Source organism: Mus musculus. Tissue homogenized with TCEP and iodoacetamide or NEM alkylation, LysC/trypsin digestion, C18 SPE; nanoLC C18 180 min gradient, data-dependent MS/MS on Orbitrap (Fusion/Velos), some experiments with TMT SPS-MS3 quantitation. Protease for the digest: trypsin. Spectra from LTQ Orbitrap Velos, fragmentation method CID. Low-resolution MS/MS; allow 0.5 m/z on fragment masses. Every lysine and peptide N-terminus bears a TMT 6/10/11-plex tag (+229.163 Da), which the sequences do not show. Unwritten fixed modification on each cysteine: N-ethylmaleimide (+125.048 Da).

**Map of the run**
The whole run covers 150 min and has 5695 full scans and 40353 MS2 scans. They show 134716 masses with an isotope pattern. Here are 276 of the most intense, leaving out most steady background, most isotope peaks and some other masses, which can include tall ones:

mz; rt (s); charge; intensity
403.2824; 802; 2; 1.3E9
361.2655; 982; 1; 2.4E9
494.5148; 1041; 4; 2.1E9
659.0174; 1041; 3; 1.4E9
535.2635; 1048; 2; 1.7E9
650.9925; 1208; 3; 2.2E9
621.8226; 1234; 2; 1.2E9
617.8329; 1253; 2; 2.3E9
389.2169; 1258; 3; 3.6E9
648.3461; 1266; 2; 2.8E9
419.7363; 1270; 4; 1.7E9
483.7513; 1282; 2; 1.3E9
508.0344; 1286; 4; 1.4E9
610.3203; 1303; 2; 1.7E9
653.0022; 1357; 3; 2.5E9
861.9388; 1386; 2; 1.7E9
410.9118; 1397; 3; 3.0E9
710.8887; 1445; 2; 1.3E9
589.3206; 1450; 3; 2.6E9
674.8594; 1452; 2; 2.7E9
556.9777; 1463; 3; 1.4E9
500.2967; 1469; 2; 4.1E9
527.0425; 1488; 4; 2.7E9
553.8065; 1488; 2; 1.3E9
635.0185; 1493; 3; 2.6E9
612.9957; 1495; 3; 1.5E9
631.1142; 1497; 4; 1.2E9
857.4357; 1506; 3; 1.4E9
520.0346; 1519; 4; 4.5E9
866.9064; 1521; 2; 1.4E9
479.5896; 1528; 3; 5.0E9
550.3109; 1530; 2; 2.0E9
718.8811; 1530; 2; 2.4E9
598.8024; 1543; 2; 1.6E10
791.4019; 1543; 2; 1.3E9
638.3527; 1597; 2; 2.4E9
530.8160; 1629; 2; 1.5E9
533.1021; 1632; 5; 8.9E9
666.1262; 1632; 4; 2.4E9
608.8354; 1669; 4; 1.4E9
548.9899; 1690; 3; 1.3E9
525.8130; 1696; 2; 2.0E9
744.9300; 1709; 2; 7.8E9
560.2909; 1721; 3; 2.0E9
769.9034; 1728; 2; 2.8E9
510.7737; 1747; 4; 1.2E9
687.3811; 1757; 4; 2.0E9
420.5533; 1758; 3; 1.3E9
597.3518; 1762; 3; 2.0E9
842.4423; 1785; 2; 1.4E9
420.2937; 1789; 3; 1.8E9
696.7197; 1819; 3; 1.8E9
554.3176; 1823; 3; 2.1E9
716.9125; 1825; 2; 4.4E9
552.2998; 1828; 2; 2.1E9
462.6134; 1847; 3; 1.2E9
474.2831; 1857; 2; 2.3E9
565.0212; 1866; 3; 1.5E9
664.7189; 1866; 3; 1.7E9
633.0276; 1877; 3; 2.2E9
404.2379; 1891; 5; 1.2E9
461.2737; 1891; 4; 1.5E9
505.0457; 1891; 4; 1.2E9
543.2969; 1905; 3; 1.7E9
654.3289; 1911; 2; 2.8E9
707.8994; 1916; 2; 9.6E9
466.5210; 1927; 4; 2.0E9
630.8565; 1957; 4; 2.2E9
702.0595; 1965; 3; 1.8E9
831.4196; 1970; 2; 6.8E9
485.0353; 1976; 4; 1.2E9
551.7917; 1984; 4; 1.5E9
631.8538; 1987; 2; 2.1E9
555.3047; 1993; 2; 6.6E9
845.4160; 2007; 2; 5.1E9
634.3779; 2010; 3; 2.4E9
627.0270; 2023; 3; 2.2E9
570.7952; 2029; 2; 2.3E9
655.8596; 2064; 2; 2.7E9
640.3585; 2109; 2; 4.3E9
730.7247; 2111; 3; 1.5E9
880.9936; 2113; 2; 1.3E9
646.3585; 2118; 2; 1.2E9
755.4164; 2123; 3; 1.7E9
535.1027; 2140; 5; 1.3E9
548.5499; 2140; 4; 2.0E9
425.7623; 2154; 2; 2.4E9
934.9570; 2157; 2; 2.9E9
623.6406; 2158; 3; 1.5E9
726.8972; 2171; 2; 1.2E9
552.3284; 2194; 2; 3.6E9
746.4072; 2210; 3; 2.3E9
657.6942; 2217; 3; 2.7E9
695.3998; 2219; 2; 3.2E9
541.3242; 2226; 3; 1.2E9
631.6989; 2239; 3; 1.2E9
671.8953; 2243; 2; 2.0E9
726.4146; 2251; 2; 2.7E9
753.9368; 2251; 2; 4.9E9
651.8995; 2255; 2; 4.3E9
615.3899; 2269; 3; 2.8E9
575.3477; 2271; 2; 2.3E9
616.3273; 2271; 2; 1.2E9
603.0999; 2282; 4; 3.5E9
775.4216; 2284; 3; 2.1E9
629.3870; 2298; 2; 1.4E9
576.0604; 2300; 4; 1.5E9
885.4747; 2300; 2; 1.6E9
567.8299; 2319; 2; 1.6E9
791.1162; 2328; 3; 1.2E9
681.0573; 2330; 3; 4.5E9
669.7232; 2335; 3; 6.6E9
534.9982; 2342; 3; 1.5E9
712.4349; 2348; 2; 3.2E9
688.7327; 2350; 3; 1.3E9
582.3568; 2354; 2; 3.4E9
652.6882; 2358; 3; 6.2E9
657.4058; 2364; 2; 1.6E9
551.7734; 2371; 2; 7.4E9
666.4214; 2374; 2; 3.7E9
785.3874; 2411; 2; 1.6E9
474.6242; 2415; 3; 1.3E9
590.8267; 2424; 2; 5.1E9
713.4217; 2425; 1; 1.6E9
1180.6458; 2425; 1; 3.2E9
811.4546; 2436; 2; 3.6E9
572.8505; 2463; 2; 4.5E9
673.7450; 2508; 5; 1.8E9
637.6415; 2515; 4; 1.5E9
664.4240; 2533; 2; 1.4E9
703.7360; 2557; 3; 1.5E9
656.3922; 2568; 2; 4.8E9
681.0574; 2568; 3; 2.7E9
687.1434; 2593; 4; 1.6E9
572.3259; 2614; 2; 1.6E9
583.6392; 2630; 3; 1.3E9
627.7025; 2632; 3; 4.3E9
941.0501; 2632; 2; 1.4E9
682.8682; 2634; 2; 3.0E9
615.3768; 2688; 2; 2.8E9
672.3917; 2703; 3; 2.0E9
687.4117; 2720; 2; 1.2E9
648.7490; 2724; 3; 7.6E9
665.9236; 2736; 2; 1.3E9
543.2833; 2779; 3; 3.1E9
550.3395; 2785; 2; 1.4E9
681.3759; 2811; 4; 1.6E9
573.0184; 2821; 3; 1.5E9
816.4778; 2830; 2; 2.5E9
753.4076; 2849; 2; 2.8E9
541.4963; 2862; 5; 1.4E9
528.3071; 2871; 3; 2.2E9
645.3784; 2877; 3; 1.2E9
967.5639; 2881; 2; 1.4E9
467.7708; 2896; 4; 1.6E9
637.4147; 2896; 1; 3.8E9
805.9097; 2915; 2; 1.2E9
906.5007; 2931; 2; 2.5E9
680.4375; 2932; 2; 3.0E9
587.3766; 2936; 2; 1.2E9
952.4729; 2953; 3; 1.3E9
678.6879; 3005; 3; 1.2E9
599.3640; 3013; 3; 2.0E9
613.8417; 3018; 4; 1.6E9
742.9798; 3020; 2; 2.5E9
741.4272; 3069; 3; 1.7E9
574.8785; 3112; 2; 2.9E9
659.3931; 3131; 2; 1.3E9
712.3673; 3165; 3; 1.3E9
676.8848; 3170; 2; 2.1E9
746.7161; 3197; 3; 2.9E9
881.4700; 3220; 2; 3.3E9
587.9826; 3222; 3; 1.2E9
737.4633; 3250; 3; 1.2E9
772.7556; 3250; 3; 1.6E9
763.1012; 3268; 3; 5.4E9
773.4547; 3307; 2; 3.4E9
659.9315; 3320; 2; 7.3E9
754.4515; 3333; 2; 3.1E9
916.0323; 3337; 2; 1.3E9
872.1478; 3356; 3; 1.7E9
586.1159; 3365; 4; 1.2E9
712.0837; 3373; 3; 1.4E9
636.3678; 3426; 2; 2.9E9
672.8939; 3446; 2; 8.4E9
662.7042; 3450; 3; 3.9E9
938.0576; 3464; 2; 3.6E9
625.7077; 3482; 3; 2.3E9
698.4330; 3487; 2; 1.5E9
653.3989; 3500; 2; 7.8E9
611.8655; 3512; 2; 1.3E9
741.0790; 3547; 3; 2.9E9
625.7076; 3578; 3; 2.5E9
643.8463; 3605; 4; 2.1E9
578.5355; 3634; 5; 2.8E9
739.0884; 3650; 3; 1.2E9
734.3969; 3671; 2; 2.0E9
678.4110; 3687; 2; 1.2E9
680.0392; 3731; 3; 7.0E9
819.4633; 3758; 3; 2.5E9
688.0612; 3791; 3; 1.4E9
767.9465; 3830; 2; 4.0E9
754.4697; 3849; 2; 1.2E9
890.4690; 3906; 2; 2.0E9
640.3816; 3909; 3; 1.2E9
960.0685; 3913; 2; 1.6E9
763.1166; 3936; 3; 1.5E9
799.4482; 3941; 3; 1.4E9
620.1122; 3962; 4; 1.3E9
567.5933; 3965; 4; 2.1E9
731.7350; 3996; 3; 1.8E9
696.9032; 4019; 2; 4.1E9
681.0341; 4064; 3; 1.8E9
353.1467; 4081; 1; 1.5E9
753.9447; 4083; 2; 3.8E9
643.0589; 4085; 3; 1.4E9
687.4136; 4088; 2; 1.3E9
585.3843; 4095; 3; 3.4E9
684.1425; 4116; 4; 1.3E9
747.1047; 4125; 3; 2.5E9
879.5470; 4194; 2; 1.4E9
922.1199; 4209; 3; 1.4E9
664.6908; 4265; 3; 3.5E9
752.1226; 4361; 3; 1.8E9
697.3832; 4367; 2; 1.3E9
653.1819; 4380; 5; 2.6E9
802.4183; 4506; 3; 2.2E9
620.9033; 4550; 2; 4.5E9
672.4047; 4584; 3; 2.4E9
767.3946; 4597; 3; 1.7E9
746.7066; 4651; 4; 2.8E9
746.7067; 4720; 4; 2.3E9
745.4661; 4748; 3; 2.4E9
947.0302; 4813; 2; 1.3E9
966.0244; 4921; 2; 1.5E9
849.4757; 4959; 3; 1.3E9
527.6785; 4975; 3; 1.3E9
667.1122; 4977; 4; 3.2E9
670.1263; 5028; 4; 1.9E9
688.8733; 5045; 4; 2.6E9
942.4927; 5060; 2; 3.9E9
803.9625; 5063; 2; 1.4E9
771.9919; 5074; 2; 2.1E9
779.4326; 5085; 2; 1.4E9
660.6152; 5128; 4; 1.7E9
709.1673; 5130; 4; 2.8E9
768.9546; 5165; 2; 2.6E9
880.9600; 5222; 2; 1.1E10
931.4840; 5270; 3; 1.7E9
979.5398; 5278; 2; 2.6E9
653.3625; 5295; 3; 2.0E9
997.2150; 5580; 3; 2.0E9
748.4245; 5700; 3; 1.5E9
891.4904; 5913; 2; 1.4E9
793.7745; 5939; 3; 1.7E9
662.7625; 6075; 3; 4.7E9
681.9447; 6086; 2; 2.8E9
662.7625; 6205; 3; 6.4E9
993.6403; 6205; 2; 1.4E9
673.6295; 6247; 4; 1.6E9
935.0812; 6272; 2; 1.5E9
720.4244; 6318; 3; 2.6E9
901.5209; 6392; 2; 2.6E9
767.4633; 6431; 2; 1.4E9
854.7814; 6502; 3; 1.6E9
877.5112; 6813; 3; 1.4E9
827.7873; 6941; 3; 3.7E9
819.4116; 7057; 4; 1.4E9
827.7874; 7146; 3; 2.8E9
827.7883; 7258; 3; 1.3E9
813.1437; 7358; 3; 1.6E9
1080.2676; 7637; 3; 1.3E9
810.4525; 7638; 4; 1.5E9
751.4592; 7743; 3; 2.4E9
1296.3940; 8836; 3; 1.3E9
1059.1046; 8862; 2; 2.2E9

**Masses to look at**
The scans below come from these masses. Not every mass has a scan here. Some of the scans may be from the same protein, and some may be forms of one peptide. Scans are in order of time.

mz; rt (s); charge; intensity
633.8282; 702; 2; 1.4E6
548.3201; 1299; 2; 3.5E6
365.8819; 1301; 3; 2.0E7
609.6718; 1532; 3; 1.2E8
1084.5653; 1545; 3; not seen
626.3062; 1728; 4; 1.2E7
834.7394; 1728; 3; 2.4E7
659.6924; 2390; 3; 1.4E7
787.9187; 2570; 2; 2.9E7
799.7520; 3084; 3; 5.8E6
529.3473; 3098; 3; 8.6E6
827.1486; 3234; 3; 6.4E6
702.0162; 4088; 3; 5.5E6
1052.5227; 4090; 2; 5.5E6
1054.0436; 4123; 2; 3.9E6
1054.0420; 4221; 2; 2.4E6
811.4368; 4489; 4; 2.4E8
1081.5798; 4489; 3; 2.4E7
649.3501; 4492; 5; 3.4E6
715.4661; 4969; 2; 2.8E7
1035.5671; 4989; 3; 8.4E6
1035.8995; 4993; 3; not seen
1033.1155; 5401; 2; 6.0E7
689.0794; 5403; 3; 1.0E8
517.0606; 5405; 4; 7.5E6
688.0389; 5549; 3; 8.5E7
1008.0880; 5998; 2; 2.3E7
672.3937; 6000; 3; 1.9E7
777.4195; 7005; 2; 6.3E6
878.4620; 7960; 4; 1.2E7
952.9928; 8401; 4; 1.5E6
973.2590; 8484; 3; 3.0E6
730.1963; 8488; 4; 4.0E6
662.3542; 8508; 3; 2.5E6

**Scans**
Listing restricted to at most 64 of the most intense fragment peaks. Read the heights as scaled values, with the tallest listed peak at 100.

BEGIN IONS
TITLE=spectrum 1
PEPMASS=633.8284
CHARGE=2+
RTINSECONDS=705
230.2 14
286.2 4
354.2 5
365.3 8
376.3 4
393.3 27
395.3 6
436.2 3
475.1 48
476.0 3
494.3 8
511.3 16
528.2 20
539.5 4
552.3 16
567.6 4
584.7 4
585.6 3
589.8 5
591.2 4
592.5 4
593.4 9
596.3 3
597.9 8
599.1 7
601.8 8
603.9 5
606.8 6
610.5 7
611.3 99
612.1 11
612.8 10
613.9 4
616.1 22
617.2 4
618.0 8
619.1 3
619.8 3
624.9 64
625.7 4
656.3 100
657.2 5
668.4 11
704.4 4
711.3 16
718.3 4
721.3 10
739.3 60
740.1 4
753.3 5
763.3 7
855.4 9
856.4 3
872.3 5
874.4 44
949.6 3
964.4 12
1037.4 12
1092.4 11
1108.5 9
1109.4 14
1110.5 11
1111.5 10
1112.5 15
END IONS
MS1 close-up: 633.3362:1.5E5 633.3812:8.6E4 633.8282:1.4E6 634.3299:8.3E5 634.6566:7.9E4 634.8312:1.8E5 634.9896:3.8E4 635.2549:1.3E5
Interpretation: YAFQTHDR
Chance of being right: 80%
Close rivals: n/a
Protein: RAC-beta serine/threonine-protein kinase (Akt2, Q60823), if the peptide is right
Annotation:
* 365.3 = a1
* 393.3 = b1
* 436.2 = a2
* 528.2 = y4
* 593.4 = b3-H2O
* 611.3 = b3
* 624.9 = prec-H2O^2
* 656.3 = y5
* 657.2 = y5 M+1
* 721.3 = b4-H2O
* 739.3 = b4
* 740.1 = b4 M+1
* 874.4 = y7
* 949.6 = a6
* 1092.4 = b7

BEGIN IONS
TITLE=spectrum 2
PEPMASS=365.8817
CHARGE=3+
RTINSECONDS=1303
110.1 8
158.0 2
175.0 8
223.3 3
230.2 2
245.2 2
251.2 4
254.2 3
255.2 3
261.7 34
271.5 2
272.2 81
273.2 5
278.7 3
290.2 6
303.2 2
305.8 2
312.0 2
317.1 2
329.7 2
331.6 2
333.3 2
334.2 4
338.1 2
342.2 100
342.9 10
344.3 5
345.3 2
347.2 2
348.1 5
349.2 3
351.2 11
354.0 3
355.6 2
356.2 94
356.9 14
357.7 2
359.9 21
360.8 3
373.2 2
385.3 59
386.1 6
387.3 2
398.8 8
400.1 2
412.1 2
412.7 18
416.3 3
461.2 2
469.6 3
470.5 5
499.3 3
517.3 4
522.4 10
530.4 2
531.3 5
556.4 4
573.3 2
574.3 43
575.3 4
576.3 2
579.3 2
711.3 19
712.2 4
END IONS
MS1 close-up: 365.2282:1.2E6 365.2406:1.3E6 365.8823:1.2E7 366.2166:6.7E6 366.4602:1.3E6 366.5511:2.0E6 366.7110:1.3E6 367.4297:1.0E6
Interpretation: WTGHIPR
Chance of being right: 99%
Close rivals: n/a
Protein: Protein-tyrosine sulfotransferase 2 (Tpst2, O88856)
Annotation:
* 110.1 = imm. H
* 158.0 = y1-NH3
* 175.0 = y1
* 254.2 = y2-H2O
* 261.7 = y4^2
* 272.2 = y2
* 290.2 = y5^2
* 356.2 = b4^2
* 359.9 = prec-H2O^3
* 385.3 = y3
* 386.1 = y3 M+1
* 412.7 = b5^2
* 416.3 = b1
* 499.3 = b2-H2O
* 517.3 = b2
* 522.4 = y4
* 556.4 = b3-H2O
* 574.3 = b3
* 575.3 = b3 M+1
* 579.3 = y5
* 711.3 = b4
* 712.2 = b4 M+1

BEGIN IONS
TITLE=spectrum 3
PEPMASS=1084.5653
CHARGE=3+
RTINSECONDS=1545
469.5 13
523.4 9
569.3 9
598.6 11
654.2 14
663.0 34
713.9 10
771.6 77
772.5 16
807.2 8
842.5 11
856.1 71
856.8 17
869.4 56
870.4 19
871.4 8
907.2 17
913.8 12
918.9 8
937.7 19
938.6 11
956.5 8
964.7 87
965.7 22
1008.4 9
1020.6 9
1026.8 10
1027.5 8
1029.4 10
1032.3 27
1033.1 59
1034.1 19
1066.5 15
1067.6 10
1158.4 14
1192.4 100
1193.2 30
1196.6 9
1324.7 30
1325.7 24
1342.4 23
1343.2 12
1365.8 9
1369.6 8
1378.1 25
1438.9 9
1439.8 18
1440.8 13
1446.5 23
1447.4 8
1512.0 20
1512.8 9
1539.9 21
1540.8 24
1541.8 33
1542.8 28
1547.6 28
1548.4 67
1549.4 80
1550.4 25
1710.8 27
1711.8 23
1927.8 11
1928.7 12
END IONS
Interpretation: MHAGQDKAEDAAEDEEEGKFK
Chance of being right: 99%
Close rivals: n/a
Protein: DnaJ homolog subfamily C member 28 (Dnajc28, Q8VCE1)
Annotation:
* 469.5 = y4^2
* 523.4 = y2
* 569.3 = b3
* 598.6 = y6^2
* 663.0 = y7^2
* 713.9 = b9^2
* 771.6 = b10^2
* 807.2 = b11^2
* 842.5 = b12^2
* 856.1 = y11^2
* 869.4 = b6
* 870.4 = b6 M+1
* 907.2 = b13^2
* 913.8 = y12^2
* 918.9 = y19^3
* 937.7 = y4
* 938.6 = y4 M+1
* 964.7 = b14^2 or y20^3
* 1029.4 = b15^2
* 1066.5 = y5
* 1067.6 = y5 M+1
* 1158.4 = b17^2
* 1192.4 = y15^2
* 1324.7 = y7
* 1325.7 = y7 M+1
* 1342.4 = y18^2
* 1378.1 = y19^2
* 1438.9 = b20^2
* 1439.8 = y8
* 1440.8 = y8 M+1
* 1446.5 = y20^2
* 1541.8 = b10
* 1542.8 = b10 M+1
* 1710.8 = y11
* 1711.8 = y11 M+1
* 1927.8 = b14
* 1928.7 = b14 M+1

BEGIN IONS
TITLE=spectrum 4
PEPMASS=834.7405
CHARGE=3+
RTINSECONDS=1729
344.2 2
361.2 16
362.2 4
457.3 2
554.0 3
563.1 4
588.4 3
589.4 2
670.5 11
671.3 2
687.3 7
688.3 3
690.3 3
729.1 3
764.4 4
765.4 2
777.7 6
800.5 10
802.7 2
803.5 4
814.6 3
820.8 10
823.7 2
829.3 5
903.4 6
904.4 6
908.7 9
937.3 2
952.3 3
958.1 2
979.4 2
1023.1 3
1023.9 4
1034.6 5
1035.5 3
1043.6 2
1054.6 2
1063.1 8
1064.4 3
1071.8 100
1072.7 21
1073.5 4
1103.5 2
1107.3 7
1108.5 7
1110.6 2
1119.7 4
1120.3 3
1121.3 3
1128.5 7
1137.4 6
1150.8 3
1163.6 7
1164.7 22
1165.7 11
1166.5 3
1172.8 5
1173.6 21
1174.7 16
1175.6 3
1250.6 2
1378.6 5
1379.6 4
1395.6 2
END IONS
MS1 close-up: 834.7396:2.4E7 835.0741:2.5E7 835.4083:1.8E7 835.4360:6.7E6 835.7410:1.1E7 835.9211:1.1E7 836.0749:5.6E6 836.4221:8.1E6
Interpretation: GGLMVSEMESQPPSRGPGDGER
Chance of being right: 99%
Close rivals: n/a
Protein: Pre-mRNA-processing factor 40 homolog A (Prpf40a, Q9R1C7)
Annotation:
* 361.2 = y3
* 362.2 = y3 M+1
* 457.3 = b3
* 588.4 = b4
* 670.5 = y13^2
* 800.5 = y15^2
* 903.4 = b7
* 908.7 = b15^2 or y17^2
* 958.1 = y18^2
* 1034.6 = b8
* 1035.5 = b8 M+1
* 1071.8 = b19^2
* 1163.6 = b9
* 1164.7 = b21^2
* 1250.6 = b10
* 1378.6 = b11
* 1379.6 = b11 M+1

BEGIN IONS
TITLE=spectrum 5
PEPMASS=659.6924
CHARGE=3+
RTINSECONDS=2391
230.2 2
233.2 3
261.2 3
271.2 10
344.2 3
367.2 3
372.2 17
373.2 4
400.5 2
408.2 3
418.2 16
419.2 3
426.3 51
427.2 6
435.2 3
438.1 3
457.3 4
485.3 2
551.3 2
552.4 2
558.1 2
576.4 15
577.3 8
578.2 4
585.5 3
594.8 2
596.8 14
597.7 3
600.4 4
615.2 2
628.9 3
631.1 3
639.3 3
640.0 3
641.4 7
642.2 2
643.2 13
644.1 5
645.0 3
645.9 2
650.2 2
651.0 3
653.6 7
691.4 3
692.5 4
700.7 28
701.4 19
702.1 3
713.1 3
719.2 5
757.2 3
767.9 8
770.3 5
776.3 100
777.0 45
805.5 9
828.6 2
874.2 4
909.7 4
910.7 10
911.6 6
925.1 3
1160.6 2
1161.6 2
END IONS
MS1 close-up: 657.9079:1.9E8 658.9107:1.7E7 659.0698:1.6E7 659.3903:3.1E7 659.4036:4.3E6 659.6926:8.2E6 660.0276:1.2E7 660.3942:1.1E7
Interpretation: TLQQQINHIMDPPGR
Chance of being right: 90%
Close rivals: n/a
Protein: Phosphatidate cytidylyltransferase, mitochondrial (Tamm41, Q3TUH1)
Annotation:
* 271.2 = y5^2
* 408.2 = y4-H2O
* 426.3 = y4
* 427.2 = y4 M+1
* 596.8 = b8^2
* 639.3 = y11^2
* 776.3 = b11^2
* 828.6 = b5

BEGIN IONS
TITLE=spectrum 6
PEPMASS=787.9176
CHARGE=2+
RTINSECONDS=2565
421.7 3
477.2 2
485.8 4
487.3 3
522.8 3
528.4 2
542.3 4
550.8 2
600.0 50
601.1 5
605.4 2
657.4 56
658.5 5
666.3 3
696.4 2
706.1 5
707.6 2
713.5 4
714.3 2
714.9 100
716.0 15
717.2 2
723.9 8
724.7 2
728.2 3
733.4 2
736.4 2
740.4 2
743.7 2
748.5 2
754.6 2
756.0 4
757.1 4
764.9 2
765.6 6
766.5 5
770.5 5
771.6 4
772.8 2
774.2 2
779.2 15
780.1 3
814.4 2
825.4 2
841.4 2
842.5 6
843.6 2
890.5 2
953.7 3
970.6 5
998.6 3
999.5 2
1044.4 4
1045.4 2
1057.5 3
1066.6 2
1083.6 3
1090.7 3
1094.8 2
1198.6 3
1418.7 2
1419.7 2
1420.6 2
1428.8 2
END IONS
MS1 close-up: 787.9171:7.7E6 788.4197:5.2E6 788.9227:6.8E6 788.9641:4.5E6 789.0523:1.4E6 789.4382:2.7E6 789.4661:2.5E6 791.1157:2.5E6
Interpretation: RTLLEQLDDDQ
Chance of being right: 99%
Close rivals: n/a
Protein: Pre-mRNA-processing factor 40 homolog A (Prpf40a, Q9R1C7)
Annotation:
* 487.3 = b2
* 600.0 = b8^2
* 657.4 = b9^2
* 696.4 = b4-NH3
* 713.5 = b4
* 714.9 = b10^2
* 733.4 = y6
* 842.5 = b5
* 843.6 = b5 M+1
* 953.7 = b6-NH3
* 970.6 = b6
* 1066.6 = b7-NH3
* 1083.6 = b7
* 1198.6 = b8
* 1428.8 = b10

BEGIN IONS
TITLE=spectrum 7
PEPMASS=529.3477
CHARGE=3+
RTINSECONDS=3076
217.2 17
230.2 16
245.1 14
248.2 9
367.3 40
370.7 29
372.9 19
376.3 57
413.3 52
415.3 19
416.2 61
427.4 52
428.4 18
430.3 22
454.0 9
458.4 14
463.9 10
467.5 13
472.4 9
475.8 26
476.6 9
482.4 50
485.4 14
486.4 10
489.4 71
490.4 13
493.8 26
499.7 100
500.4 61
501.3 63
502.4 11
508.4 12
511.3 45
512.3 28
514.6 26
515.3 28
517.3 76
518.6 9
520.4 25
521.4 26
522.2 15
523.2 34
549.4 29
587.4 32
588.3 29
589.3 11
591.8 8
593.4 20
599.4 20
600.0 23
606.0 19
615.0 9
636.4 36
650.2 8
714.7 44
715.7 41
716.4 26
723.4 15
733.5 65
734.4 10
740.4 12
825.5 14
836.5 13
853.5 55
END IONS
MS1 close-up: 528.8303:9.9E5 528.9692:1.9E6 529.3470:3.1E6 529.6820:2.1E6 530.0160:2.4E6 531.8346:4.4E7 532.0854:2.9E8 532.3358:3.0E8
Interpretation: RVPTGLPFIK
Chance of being right: 99%
Close rivals: n/a
Protein: Protein-S-isoprenylcysteine O-methyltransferase (Icmt, Q9EQK7)
Annotation:
* 367.3 = y4^2
* 370.7 = b5^2
* 376.3 = y1
* 427.4 = b6^2
* 475.8 = b7^2
* 485.4 = b2
* 489.4 = y2
* 490.4 = y2 M+1
* 549.4 = b8^2
* 606.0 = b9^2
* 636.4 = y3
* 733.5 = y4
* 734.4 = y4 M+1
* 740.4 = b5
* 853.5 = b6

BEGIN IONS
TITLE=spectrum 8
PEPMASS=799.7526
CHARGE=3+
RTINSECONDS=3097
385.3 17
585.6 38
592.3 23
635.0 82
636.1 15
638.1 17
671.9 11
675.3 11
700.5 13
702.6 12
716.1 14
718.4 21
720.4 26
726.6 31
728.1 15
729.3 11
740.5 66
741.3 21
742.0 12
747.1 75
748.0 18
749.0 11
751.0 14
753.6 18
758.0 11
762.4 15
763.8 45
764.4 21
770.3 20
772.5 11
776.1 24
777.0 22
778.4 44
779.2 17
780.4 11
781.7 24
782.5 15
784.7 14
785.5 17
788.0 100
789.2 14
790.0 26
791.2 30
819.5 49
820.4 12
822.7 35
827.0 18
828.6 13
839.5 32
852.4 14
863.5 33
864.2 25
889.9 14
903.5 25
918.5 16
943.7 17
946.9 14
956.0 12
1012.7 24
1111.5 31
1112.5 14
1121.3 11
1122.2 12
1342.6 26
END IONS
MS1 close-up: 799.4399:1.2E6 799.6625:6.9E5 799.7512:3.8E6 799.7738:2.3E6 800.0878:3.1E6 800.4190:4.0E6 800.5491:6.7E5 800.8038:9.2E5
Interpretation: AAMFTAGSNFN(deam)HVVQSEK
Chance of being right: 50%
Close rivals: AAMFTAGSN(deam)FNHVVQSEK, probability 35%
The doubt is over which residue is modified.
Protein: Protein-S-isoprenylcysteine O-methyltransferase (Icmt, Q9EQK7), if the peptide is right
Annotation (best match):
* 592.3 = y3
* 671.9 = b11^2
* 720.4 = y4
* 740.5 = b12^2
* 751.0 = y11-H2O^2
* 790.0 = b13^2
* 819.5 = y5
* 820.4 = y5 M+1
* 839.5 = b14^2
* 903.5 = b15^2
* 918.5 = y6
* 946.9 = b16^2
* 1342.6 = b11

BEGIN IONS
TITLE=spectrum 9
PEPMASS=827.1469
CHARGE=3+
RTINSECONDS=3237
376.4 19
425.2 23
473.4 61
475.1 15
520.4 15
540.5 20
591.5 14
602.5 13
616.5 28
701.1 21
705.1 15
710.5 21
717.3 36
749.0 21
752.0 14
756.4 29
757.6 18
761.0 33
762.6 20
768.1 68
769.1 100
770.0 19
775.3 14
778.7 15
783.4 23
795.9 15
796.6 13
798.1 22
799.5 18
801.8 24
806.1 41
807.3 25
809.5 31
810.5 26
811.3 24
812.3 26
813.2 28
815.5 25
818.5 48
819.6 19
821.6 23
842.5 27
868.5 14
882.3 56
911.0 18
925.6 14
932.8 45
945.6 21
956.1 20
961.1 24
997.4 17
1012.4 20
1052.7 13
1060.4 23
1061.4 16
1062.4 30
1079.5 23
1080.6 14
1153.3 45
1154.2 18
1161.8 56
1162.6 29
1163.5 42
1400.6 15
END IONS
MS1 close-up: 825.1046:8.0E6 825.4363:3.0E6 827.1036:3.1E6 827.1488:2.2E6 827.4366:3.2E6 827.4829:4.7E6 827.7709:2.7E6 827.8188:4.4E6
Interpretation: GAVLGRPTLSVQQTPEGSLLAR
Chance of being right: 90%
Close rivals: n/a
Protein: Receptor-type tyrosine-protein phosphatase S (Ptprs, B0V2N1)
Annotation:
* 591.5 = b10^2 or y11-H2O^2
* 616.5 = y6
* 705.1 = b12^2
* 769.1 = b13^2
* 783.4 = b6
* 842.5 = y8
* 925.6 = y9-H2O
* 932.8 = b16^2
* 961.1 = b17^2
* 1012.4 = y19^2
* 1153.3 = b21^2

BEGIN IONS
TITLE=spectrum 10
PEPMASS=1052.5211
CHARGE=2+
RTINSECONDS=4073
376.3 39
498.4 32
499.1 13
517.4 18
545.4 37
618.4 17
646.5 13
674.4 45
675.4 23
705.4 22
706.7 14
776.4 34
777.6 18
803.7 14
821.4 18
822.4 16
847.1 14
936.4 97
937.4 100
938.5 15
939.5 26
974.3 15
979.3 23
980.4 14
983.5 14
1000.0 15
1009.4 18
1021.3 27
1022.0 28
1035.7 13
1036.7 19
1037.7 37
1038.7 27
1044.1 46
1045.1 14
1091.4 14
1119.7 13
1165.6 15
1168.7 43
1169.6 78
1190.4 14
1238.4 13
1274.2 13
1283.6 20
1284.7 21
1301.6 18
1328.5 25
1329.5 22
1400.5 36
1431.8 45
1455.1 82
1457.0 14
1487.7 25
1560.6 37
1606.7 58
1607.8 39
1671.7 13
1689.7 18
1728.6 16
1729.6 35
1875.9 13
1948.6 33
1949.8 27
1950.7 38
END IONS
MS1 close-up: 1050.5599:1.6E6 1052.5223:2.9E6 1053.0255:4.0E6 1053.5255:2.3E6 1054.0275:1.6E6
Interpretation: WEEFDDNYASLEK
Chance of being right: 99%
Close rivals: n/a
Protein: Nesprin-2 (Syne2, Q6ZWQ0)
Annotation:
* 376.3 = y1
* 517.4 = a2
* 545.4 = b2
* 618.4 = y3
* 646.5 = a3
* 674.4 = b3
* 675.4 = b3 M+1
* 705.4 = y4
* 776.4 = y5
* 777.6 = y5 M+1
* 821.4 = b4
* 936.4 = b5
* 939.5 = y6
* 1165.6 = b7
* 1168.7 = y8
* 1283.6 = y9
* 1328.5 = b8
* 1329.5 = b8 M+1
* 1671.7 = y12-NH3
* 1728.6 = b12

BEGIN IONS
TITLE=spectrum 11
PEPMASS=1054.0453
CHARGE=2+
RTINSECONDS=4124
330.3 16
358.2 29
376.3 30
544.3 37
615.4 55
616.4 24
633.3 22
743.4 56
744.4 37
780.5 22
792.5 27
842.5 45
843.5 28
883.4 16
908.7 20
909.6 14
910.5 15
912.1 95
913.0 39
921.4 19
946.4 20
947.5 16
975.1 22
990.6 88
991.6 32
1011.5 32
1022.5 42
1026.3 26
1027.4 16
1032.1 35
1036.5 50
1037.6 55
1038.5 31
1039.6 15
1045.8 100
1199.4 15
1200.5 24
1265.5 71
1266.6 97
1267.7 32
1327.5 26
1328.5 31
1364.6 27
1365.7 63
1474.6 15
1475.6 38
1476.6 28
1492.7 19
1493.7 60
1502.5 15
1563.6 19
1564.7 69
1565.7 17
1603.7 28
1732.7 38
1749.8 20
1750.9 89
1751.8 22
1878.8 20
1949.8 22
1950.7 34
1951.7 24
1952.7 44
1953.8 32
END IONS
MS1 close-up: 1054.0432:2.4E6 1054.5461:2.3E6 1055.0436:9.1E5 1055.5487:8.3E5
Interpretation: QWAQVCEQFQEK
Chance of being right: 99%
Close rivals: n/a
Protein: DnaJ homolog subfamily C member 28 (Dnajc28, Q8VCE1)
Annotation:
* 330.3 = a1
* 358.2 = b1
* 376.3 = y1
* 544.3 = b2
* 615.4 = b3
* 633.3 = y3
* 743.4 = b4
* 780.5 = y4
* 842.5 = b5
* 843.5 = b5 M+1
* 908.7 = y5
* 909.6 = y5 M+1
* 1037.6 = y6
* 1038.5 = y6 M+1
* 1199.4 = b7
* 1265.5 = y7
* 1327.5 = b8
* 1364.6 = y8
* 1474.6 = b9
* 1492.7 = y9
* 1563.6 = y10
* 1749.8 = y11

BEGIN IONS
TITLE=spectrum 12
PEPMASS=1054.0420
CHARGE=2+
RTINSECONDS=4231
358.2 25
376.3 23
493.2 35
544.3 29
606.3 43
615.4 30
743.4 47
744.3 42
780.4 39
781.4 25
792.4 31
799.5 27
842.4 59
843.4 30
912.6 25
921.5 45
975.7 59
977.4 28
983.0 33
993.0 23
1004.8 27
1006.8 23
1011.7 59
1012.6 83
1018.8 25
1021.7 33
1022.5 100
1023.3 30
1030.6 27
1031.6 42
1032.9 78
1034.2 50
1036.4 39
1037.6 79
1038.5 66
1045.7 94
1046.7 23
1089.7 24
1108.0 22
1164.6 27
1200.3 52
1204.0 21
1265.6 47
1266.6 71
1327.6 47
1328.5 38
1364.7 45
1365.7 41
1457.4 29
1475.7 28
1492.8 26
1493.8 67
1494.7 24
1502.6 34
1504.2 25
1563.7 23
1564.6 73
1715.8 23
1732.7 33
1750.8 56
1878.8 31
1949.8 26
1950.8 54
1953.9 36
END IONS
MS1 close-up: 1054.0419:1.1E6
The same precursor as scan 11, but 2 min later. The peaks in common include scan 11's b8, y1, y4, y6, y7, y8, y9 and y10.
Interpretation: QWAQVCEQFQEK
Chance of being right: 99%
Close rivals: n/a
Protein: DnaJ homolog subfamily C member 28 (Dnajc28, Q8VCE1)
Annotation:
* 358.2 = b1
* 376.3 = y1
* 544.3 = b2
* 615.4 = b3 or y3-H2O
* 743.4 = b4
* 780.4 = y4
* 781.4 = y4 M+1
* 842.4 = b5
* 843.4 = b5 M+1
* 1037.6 = y6
* 1038.5 = y6 M+1
* 1265.6 = y7
* 1327.6 = b8
* 1328.5 = b8 M+1
* 1364.7 = y8
* 1365.7 = y8 M+1
* 1475.7 = y9-NH3
* 1492.8 = y9
* 1563.7 = y10

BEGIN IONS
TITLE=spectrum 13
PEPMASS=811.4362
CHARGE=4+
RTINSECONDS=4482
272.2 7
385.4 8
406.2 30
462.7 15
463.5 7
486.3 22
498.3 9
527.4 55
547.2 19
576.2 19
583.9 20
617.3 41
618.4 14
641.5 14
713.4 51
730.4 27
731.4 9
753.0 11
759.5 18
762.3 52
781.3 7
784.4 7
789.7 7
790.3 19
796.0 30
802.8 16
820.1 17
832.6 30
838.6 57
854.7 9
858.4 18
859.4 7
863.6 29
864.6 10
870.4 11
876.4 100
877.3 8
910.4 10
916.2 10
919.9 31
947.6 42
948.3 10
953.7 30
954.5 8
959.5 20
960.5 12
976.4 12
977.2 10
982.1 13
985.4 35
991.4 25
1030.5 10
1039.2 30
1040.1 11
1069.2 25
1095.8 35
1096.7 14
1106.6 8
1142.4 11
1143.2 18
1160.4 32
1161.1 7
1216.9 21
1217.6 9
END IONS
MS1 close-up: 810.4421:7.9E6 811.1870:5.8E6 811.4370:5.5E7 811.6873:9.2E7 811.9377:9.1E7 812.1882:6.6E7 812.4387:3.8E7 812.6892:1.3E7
Interpretation: MHQGQLEIDKSPEGQFTQLMTLPR
Chance of being right: 99%
Close rivals: n/a
Protein: Phosphatidate cytidylyltransferase, mitochondrial (Tamm41, Q3TUH1)
Annotation:
* 272.2 = y2
* 385.4 = y3
* 406.2 = b5^2
* 462.7 = b6^2
* 486.3 = y4
* 498.3 = b2
* 527.4 = b7^2
* 583.9 = b8^2
* 617.3 = y5
* 618.4 = y5 M+1
* 641.5 = b9^2
* 713.4 = b15^3 or y6-NH3
* 730.4 = y6
* 731.4 = y6 M+1
* 759.5 = y13^2
* 762.3 = b16^3
* 796.0 = b17^3
* 802.8 = y14^2
* 820.1 = b10^2
* 838.6 = b18^3
* 858.4 = y7
* 859.4 = y7 M+1
* 863.6 = b11^2
* 876.4 = b19^3
* 919.9 = b20^3
* 953.7 = b21^3
* 959.5 = y8
* 960.5 = y8 M+1
* 976.4 = b13^2
* 991.4 = b22^3
* 1039.2 = y16^2
* 1069.2 = b15^2
* 1095.8 = y17^2
* 1106.6 = y9
* 1160.4 = y18^2
* 1216.9 = y19^2

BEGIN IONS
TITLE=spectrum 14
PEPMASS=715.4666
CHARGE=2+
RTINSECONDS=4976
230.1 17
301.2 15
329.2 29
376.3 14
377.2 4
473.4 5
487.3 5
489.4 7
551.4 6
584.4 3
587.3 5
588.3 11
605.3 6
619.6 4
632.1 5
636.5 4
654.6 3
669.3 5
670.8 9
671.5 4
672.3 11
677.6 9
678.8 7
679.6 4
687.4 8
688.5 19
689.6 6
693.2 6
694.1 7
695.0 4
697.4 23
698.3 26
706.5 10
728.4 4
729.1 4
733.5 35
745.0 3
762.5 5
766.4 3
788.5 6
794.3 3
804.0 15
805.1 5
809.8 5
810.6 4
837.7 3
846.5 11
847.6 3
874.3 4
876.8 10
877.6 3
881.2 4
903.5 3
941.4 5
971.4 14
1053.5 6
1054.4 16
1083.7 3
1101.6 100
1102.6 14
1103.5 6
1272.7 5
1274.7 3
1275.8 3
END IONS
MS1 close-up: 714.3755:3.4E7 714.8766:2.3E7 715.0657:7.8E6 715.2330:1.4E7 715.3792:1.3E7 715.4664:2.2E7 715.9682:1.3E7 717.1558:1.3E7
Relative to scan 7, this peptide measures about 156.10 Da lighter. The peaks in common include that scan's y1, y2, y3 and y4. Moved by the same mass: scan 7's b2 to 329.2 (b1 here), b5 to 584.4 (b4 here), b6 to 697.4 (b5 here).
Interpretation: VPTGLPFIK
Chance of being right: 99%
Close rivals: n/a
Protein: Protein-S-isoprenylcysteine O-methyltransferase (Icmt, Q9EQK7)
Annotation:
* 301.2 = a1
* 329.2 = b1
* 376.3 = y1
* 377.2 = y1 M+1
* 489.4 = y2
* 551.4 = y8^2
* 584.4 = b4
* 636.5 = y3
* 679.6 = b5-H2O
* 697.4 = b5
* 706.5 = prec-H2O^2
* 733.5 = y4
* 846.5 = y5
* 847.6 = y5 M+1
* 903.5 = y6
* 1083.7 = y8-H2O
* 1101.6 = y8
* 1102.6 = y8 M+1

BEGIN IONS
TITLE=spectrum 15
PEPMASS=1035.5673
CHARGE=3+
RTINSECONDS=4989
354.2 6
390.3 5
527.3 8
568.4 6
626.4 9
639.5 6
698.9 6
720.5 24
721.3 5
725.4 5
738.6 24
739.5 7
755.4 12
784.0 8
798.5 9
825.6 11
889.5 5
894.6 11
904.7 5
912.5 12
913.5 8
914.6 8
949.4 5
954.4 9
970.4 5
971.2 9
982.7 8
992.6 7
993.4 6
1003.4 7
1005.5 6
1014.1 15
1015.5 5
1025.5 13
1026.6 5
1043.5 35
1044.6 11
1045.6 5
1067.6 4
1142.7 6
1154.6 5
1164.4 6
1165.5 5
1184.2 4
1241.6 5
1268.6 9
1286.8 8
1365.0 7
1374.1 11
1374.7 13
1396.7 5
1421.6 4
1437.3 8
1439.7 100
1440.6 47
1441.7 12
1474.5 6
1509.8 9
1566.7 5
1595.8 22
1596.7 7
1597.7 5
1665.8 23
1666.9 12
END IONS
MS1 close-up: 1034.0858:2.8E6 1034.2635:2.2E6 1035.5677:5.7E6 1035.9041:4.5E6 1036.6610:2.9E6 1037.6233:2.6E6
Interpretation: QPIAVSSMPQQIGVPTSSLTQVVHSAGR
Chance of being right: 99%
Close rivals: n/a
Protein: Serine/threonine-protein kinase WNK1 (Wnk1, P83741)
Annotation:
* 390.3 = y4
* 527.3 = y5
* 568.4 = b3
* 626.4 = y6
* 639.5 = b4
* 720.5 = y14^2 or b5-H2O
* 725.4 = y7
* 738.6 = b5
* 739.5 = b5 M+1
* 798.5 = y16^2
* 825.6 = b6
* 912.5 = b7
* 913.5 = b7 M+1
* 954.4 = y9
* 1025.5 = b8-H2O
* 1026.6 = b8-H2O M+1
* 1043.5 = b8
* 1044.6 = b8 M+1
* 1067.6 = y10
* 1154.6 = y11
* 1184.2 = y23^2
* 1241.6 = y12
* 1268.6 = b10
* 1374.1 = y27^2
* 1396.7 = b11
* 1437.3 = b26^2
* 1439.7 = y14
* 1440.6 = y14 M+1
* 1509.8 = b12
* 1566.7 = b13
* 1595.8 = y16
* 1596.7 = y16 M+1
* 1665.8 = b14
* 1666.9 = b14 M+1

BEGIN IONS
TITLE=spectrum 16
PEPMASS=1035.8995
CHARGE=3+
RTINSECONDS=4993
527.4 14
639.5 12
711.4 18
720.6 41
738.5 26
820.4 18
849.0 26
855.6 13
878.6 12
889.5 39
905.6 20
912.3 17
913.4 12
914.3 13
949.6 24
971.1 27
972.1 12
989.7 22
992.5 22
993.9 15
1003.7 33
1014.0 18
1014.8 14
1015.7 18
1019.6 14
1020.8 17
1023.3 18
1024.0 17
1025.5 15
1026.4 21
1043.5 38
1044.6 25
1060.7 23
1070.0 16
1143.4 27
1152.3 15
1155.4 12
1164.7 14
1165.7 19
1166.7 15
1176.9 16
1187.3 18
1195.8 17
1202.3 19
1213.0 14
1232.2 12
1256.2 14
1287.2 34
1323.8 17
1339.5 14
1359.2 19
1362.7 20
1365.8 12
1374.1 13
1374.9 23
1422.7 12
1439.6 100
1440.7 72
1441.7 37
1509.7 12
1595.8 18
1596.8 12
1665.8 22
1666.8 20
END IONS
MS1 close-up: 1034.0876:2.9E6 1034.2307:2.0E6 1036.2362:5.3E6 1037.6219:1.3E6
Interpretation: QPIAVSSMPQQIGVPTSSLTQVVHSAGR at M+1
Chance of being right: 75%
Close rivals: QPIAVSSMPQQIGVPTSSLTQ(deam)VVHSAGR, probability 5%
A deamidated peptide is hard to tell from a heavier isotope of the unmodified one.
Protein: Serine/threonine-protein kinase WNK1 (Wnk1, P83741), if the peptide is right
Annotation (best match):
* 639.5 = b4
* 720.6 = y14^2
* 738.5 = b5
* 912.3 = b7
* 913.4 = b7 M+1
* 1019.6 = b18^2
* 1025.5 = b8-H2O
* 1026.4 = b8-NH3
* 1043.5 = b8
* 1044.6 = b8 M+1
* 1374.1 = y27^2
* 1439.6 = y14
* 1440.7 = y14 M+1
* 1509.7 = b12
* 1595.8 = y16
* 1596.8 = y16 M+1
* 1665.8 = b14
* 1666.8 = b14 M+1

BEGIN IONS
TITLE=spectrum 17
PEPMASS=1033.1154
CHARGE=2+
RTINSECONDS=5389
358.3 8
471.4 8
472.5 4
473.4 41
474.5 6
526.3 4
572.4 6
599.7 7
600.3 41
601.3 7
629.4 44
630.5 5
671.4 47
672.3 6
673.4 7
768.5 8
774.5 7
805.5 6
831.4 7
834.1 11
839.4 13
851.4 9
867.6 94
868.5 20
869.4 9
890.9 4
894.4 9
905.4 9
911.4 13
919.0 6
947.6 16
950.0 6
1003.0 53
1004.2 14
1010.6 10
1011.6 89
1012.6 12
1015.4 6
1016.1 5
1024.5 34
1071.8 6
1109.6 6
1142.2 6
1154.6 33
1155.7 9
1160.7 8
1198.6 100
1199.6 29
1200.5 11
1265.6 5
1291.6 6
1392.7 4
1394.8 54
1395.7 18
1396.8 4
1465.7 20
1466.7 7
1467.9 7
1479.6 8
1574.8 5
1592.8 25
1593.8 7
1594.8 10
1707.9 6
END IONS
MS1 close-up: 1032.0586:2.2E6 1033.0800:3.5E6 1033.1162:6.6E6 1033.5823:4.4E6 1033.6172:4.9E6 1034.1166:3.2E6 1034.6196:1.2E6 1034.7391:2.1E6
Interpretation: QLEAPVPPVMTSLPK
Chance of being right: 99%
Close rivals: n/a
Protein: Magnesium transporter MRS2 homolog, mitochondrial (Mrs2, Q5NCE8)
Annotation:
* 358.3 = b1 or y1-H2O
* 471.4 = b2
* 473.4 = y2
* 474.5 = y2 M+1
* 572.4 = a3
* 600.3 = b3
* 601.3 = b3 M+1
* 671.4 = b4
* 672.3 = b4 M+1
* 673.4 = y4
* 768.5 = b5
* 774.5 = y5
* 839.4 = a6
* 867.6 = b6
* 868.5 = b6 M+1
* 905.4 = y6
* 947.6 = b7-NH3
* 1024.5 = prec-H2O^2
* 1160.7 = b9
* 1198.6 = y9
* 1199.6 = y9 M+1
* 1291.6 = b10
* 1392.7 = b11
* 1394.8 = y11
* 1395.7 = y11 M+1
* 1465.7 = y12
* 1466.7 = y12 M+1
* 1479.6 = b12
* 1574.8 = b13-H2O
* 1592.8 = b13
* 1593.8 = b13 M+1
* 1594.8 = y13
* 1707.9 = y14

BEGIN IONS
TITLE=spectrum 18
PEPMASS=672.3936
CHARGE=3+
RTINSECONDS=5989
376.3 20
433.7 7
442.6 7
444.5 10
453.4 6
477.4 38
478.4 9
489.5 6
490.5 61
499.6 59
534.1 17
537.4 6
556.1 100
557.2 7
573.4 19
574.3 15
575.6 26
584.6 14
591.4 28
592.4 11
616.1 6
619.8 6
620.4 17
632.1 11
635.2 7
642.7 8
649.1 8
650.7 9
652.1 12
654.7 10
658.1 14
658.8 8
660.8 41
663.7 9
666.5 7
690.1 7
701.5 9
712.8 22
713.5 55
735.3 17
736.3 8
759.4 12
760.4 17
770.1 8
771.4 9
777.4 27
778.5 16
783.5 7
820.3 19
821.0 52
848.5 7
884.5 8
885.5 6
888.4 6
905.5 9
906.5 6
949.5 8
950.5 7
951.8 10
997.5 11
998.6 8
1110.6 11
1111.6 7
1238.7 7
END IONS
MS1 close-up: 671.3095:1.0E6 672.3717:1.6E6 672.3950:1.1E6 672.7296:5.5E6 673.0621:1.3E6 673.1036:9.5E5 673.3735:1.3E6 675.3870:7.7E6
Interpretation: EVPVETLLQWNTK
Chance of being right: 99%
Close rivals: n/a
Protein: Nesprin-2 (Syne2, Q6ZWQ0)
Annotation:
* 376.3 = y1
* 453.4 = y5^2
* 477.4 = y2
* 478.4 = y2 M+1
* 490.5 = b7-H2O^2
* 499.6 = b7^2
* 537.4 = b3-H2O
* 556.1 = b8^2
* 573.4 = y3-H2O
* 591.4 = y3
* 592.4 = y3 M+1
* 619.8 = b9^2
* 666.5 = prec-H2O^3
* 712.8 = b10^2
* 759.4 = y4-H2O
* 760.4 = y4-NH3
* 770.1 = b11^2
* 777.4 = y4
* 778.5 = y4 M+1
* 783.5 = b5
* 884.5 = b6
* 885.5 = b6 M+1
* 888.4 = y5-NH3
* 905.5 = y5
* 906.5 = y5 M+1
* 997.5 = b7
* 998.6 = b7 M+1
* 1110.6 = b8
* 1111.6 = b8 M+1
* 1238.7 = b9

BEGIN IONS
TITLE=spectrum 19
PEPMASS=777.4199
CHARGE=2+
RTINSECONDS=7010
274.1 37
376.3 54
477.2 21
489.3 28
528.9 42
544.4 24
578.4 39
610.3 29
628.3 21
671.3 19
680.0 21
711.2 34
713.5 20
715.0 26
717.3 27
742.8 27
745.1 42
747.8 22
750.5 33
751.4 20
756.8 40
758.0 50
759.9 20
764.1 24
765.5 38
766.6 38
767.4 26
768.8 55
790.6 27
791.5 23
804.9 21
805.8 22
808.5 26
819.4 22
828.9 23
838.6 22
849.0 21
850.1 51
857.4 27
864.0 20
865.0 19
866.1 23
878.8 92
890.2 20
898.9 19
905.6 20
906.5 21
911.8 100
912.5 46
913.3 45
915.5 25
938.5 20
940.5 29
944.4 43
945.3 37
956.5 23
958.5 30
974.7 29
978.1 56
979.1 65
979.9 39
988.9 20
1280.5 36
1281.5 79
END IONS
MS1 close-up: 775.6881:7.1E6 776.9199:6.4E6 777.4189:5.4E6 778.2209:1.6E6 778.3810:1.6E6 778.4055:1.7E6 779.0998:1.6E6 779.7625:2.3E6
Interpretation: unassigned

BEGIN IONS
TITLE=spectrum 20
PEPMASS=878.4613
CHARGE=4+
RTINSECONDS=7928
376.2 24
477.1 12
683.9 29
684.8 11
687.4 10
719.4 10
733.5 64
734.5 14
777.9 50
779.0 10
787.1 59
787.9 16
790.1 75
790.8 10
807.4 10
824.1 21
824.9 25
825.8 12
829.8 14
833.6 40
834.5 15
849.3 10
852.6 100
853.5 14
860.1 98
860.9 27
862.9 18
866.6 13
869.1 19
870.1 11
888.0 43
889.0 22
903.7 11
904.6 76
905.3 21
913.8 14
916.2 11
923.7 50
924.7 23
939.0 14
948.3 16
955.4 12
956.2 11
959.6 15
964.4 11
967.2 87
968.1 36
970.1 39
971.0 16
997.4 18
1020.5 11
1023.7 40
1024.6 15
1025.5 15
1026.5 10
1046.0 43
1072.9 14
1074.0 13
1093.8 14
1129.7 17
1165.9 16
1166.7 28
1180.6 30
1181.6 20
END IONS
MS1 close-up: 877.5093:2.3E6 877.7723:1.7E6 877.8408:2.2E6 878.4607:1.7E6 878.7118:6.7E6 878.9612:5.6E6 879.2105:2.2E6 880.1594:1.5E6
Interpretation: EKSGMIFDVAEPEDEDVLEEAETIK
Chance of being right: 40%
Close rivals: n/a
Protein: ATP-binding cassette sub-family A member 17 (Abca17, E9PX95), if the peptide is right
Annotation:
* 376.2 = y1
* 683.9 = b8^2
* 719.4 = y4
* 733.5 = b9^2
* 790.1 = y5
* 833.6 = b11^2
* 923.7 = y14^2
* 1023.7 = y16^2
* 1072.9 = y17^2

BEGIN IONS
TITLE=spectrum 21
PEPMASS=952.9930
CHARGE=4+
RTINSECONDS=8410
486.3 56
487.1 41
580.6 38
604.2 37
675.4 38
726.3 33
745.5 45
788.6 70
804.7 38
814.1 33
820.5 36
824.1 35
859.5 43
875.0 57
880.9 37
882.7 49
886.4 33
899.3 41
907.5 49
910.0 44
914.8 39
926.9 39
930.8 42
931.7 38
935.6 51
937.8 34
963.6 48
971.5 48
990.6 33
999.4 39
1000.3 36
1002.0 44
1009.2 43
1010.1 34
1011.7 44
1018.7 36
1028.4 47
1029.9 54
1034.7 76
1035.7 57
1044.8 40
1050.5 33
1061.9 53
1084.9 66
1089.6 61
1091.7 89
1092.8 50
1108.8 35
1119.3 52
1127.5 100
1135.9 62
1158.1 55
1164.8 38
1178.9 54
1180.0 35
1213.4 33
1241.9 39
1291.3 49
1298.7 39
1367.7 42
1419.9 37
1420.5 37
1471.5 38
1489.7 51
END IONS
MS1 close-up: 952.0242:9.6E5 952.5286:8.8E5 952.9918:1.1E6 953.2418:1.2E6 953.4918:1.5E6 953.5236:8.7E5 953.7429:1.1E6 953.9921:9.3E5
Interpretation: YSIGGLSPNSEYEIWVSAVNSIGQGPPSESVVTR
Chance of being right: 90%
Close rivals: n/a
Protein: Receptor-type tyrosine-protein phosphatase S (Ptprs, B0V2N1)
Annotation:
* 820.5 = b6
* 907.5 = b7
* 971.5 = y9
* 1028.4 = y10
* 1213.4 = y12
* 1298.7 = b22^2
* 1419.9 = b25^2

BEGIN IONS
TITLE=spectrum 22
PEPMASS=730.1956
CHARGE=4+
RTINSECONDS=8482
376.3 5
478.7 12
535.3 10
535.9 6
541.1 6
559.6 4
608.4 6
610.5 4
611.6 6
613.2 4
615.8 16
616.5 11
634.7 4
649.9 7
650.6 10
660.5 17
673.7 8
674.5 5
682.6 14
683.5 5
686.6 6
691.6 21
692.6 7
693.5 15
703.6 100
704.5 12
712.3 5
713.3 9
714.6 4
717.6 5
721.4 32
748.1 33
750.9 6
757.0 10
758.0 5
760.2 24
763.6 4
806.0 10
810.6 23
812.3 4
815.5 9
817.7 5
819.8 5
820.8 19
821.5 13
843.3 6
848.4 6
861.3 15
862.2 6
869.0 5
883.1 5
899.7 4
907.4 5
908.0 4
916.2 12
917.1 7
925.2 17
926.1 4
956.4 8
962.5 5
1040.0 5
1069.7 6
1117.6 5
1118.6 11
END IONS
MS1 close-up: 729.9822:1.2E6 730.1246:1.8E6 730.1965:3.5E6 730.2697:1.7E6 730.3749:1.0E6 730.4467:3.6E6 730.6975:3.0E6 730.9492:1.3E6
Interpretation: LNVASELIQTTIPLELPQVKPR
Chance of being right: 90%
Close rivals: n/a
Protein: Cell death regulator Aven (Aven, Q9D9K3)
Annotation:
* 691.6 = b11-H2O^2
* 703.6 = y10^2
* 748.1 = b12-H2O^2
* 757.0 = b12^2
* 760.2 = y11^2
* 806.0 = b13^2
* 810.6 = y12^2
* 821.5 = y20^3
* 861.3 = y13^2
* 916.2 = y14-H2O^2
* 925.2 = y14^2
* 956.4 = b7
* 1069.7 = b8

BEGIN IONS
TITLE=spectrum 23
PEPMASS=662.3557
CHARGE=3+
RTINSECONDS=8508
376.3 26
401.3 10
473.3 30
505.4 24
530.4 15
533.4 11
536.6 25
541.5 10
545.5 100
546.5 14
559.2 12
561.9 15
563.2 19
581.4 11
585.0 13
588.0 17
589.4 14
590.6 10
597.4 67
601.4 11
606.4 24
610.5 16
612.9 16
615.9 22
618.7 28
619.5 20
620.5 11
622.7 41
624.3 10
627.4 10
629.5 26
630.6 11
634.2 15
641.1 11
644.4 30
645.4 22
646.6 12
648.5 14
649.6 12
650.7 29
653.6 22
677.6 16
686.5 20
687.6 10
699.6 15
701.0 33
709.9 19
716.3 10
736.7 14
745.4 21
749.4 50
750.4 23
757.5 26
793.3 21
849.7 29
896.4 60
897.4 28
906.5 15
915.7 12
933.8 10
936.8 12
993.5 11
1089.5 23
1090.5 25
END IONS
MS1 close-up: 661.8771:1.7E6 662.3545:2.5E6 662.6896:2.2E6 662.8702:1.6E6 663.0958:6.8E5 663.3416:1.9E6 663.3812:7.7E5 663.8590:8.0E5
Interpretation: FGVTDFPSCYLLLR
Chance of being right: 98%
Close rivals: n/a
Protein: Sulfhydryl oxidase 1 (Qsox1, Q8BND5)
Annotation:
* 401.3 = y3
* 505.4 = a3
* 533.4 = b3
* 545.5 = y8^2
* 618.7 = y9^2
* 634.2 = b4
* 677.6 = y5
* 749.4 = b5
* 750.4 = b5 M+1
* 896.4 = b6
* 897.4 = b6 M+1
* 993.5 = b7
* 1089.5 = y8

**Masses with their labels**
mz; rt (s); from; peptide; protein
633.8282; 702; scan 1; YAFQTHDR (uncertain); Akt2, if the peptide is right
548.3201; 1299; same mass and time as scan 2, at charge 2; WTGHIPR; Tpst2
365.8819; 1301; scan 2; WTGHIPR; Tpst2
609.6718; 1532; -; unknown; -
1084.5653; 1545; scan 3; MHAGQDKAEDAAEDEEEGKFK; Dnajc28
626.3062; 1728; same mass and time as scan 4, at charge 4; GGLMVSEMESQPPSRGPGDGER; Prpf40a
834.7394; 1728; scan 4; GGLMVSEMESQPPSRGPGDGER; Prpf40a
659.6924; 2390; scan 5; TLQQQINHIMDPPGR; Tamm41
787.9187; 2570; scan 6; RTLLEQLDDDQ; Prpf40a
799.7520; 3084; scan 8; AAMFTAGSNFN(deam)HVVQSEK (only a guess); Icmt, if the peptide is right
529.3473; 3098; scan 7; RVPTGLPFIK; Icmt
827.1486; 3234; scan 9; GAVLGRPTLSVQQTPEGSLLAR; Ptprs
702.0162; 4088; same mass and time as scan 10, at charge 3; WEEFDDNYASLEK; Syne2
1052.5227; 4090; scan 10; WEEFDDNYASLEK; Syne2
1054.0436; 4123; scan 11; QWAQVCEQFQEK; Dnajc28
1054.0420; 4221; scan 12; QWAQVCEQFQEK; Dnajc28
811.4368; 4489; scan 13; MHQGQLEIDKSPEGQFTQLMTLPR; Tamm41
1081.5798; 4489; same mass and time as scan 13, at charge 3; MHQGQLEIDKSPEGQFTQLMTLPR; Tamm41
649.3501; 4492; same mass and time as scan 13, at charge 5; MHQGQLEIDKSPEGQFTQLMTLPR; Tamm41
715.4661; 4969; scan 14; VPTGLPFIK; Icmt
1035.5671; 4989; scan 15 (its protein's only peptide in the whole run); QPIAVSSMPQQIGVPTSSLTQVVHSAGR; Wnk1 (rests on one peptide)
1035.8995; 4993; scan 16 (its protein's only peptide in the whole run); QPIAVSSMPQQIGVPTSSLTQVVHSAGR at M+1 (uncertain); Wnk1, if the peptide is right (rests on one peptide)
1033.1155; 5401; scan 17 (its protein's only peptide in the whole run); QLEAPVPPVMTSLPK; Mrs2 (rests on one peptide)
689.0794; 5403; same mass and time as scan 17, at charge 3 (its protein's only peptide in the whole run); QLEAPVPPVMTSLPK; Mrs2 (rests on one peptide)
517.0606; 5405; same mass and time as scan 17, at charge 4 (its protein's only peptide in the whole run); QLEAPVPPVMTSLPK; Mrs2 (rests on one peptide)
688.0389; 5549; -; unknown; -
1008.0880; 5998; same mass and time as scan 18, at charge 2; EVPVETLLQWNTK; Syne2
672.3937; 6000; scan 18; EVPVETLLQWNTK; Syne2
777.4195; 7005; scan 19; unknown; -
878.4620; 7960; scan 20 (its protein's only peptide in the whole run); EKSGMIFDVAEPEDEDVLEEAETIK (only a guess); Abca17, if the peptide is right (rests on one peptide)
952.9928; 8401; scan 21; YSIGGLSPNSEYEIWVSAVNSIGQGPPSESVVTR; Ptprs
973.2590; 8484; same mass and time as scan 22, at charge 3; LNVASELIQTTIPLELPQVKPR; Aven
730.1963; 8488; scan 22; LNVASELIQTTIPLELPQVKPR; Aven
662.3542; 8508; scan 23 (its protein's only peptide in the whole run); FGVTDFPSCYLLLR; Qsox1 (rests on one peptide)

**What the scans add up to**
- Scans 3, 11 and 12: 2 peptides of DnaJ homolog subfamily C member 28 (Dnajc28, Q8VCE1). These scans cover residues 107-127 and 292-303 of its 385 residues.
- Scans 4 and 6: 2 peptides of Pre-mRNA-processing factor 40 homolog A (Prpf40a, Q9R1C7). These scans cover residues 10-31 and 943-953 of its 953 residues.
- Scans 5 and 13: 2 peptides of Phosphatidate cytidylyltransferase, mitochondrial (Tamm41, Q3TUH1). These scans cover residues 230-268 of its 337 residues.
- Scans 7 and 14: 2 peptides of Protein-S-isoprenylcysteine O-methyltransferase (Icmt, Q9EQK7). These scans cover residues 268-277 of its 283 residues. Scan 8 may belong here too.
- Scans 9 and 21: 2 peptides of Receptor-type tyrosine-protein phosphatase S (Ptprs, B0V2N1). These scans cover residues 374-407 and 808-829 of its 1907 residues.
- Scans 10 and 18: 2 peptides of Nesprin-2 (Syne2, Q6ZWQ0). These scans cover residues 614-626 and 4826-4838 of its 6874 residues.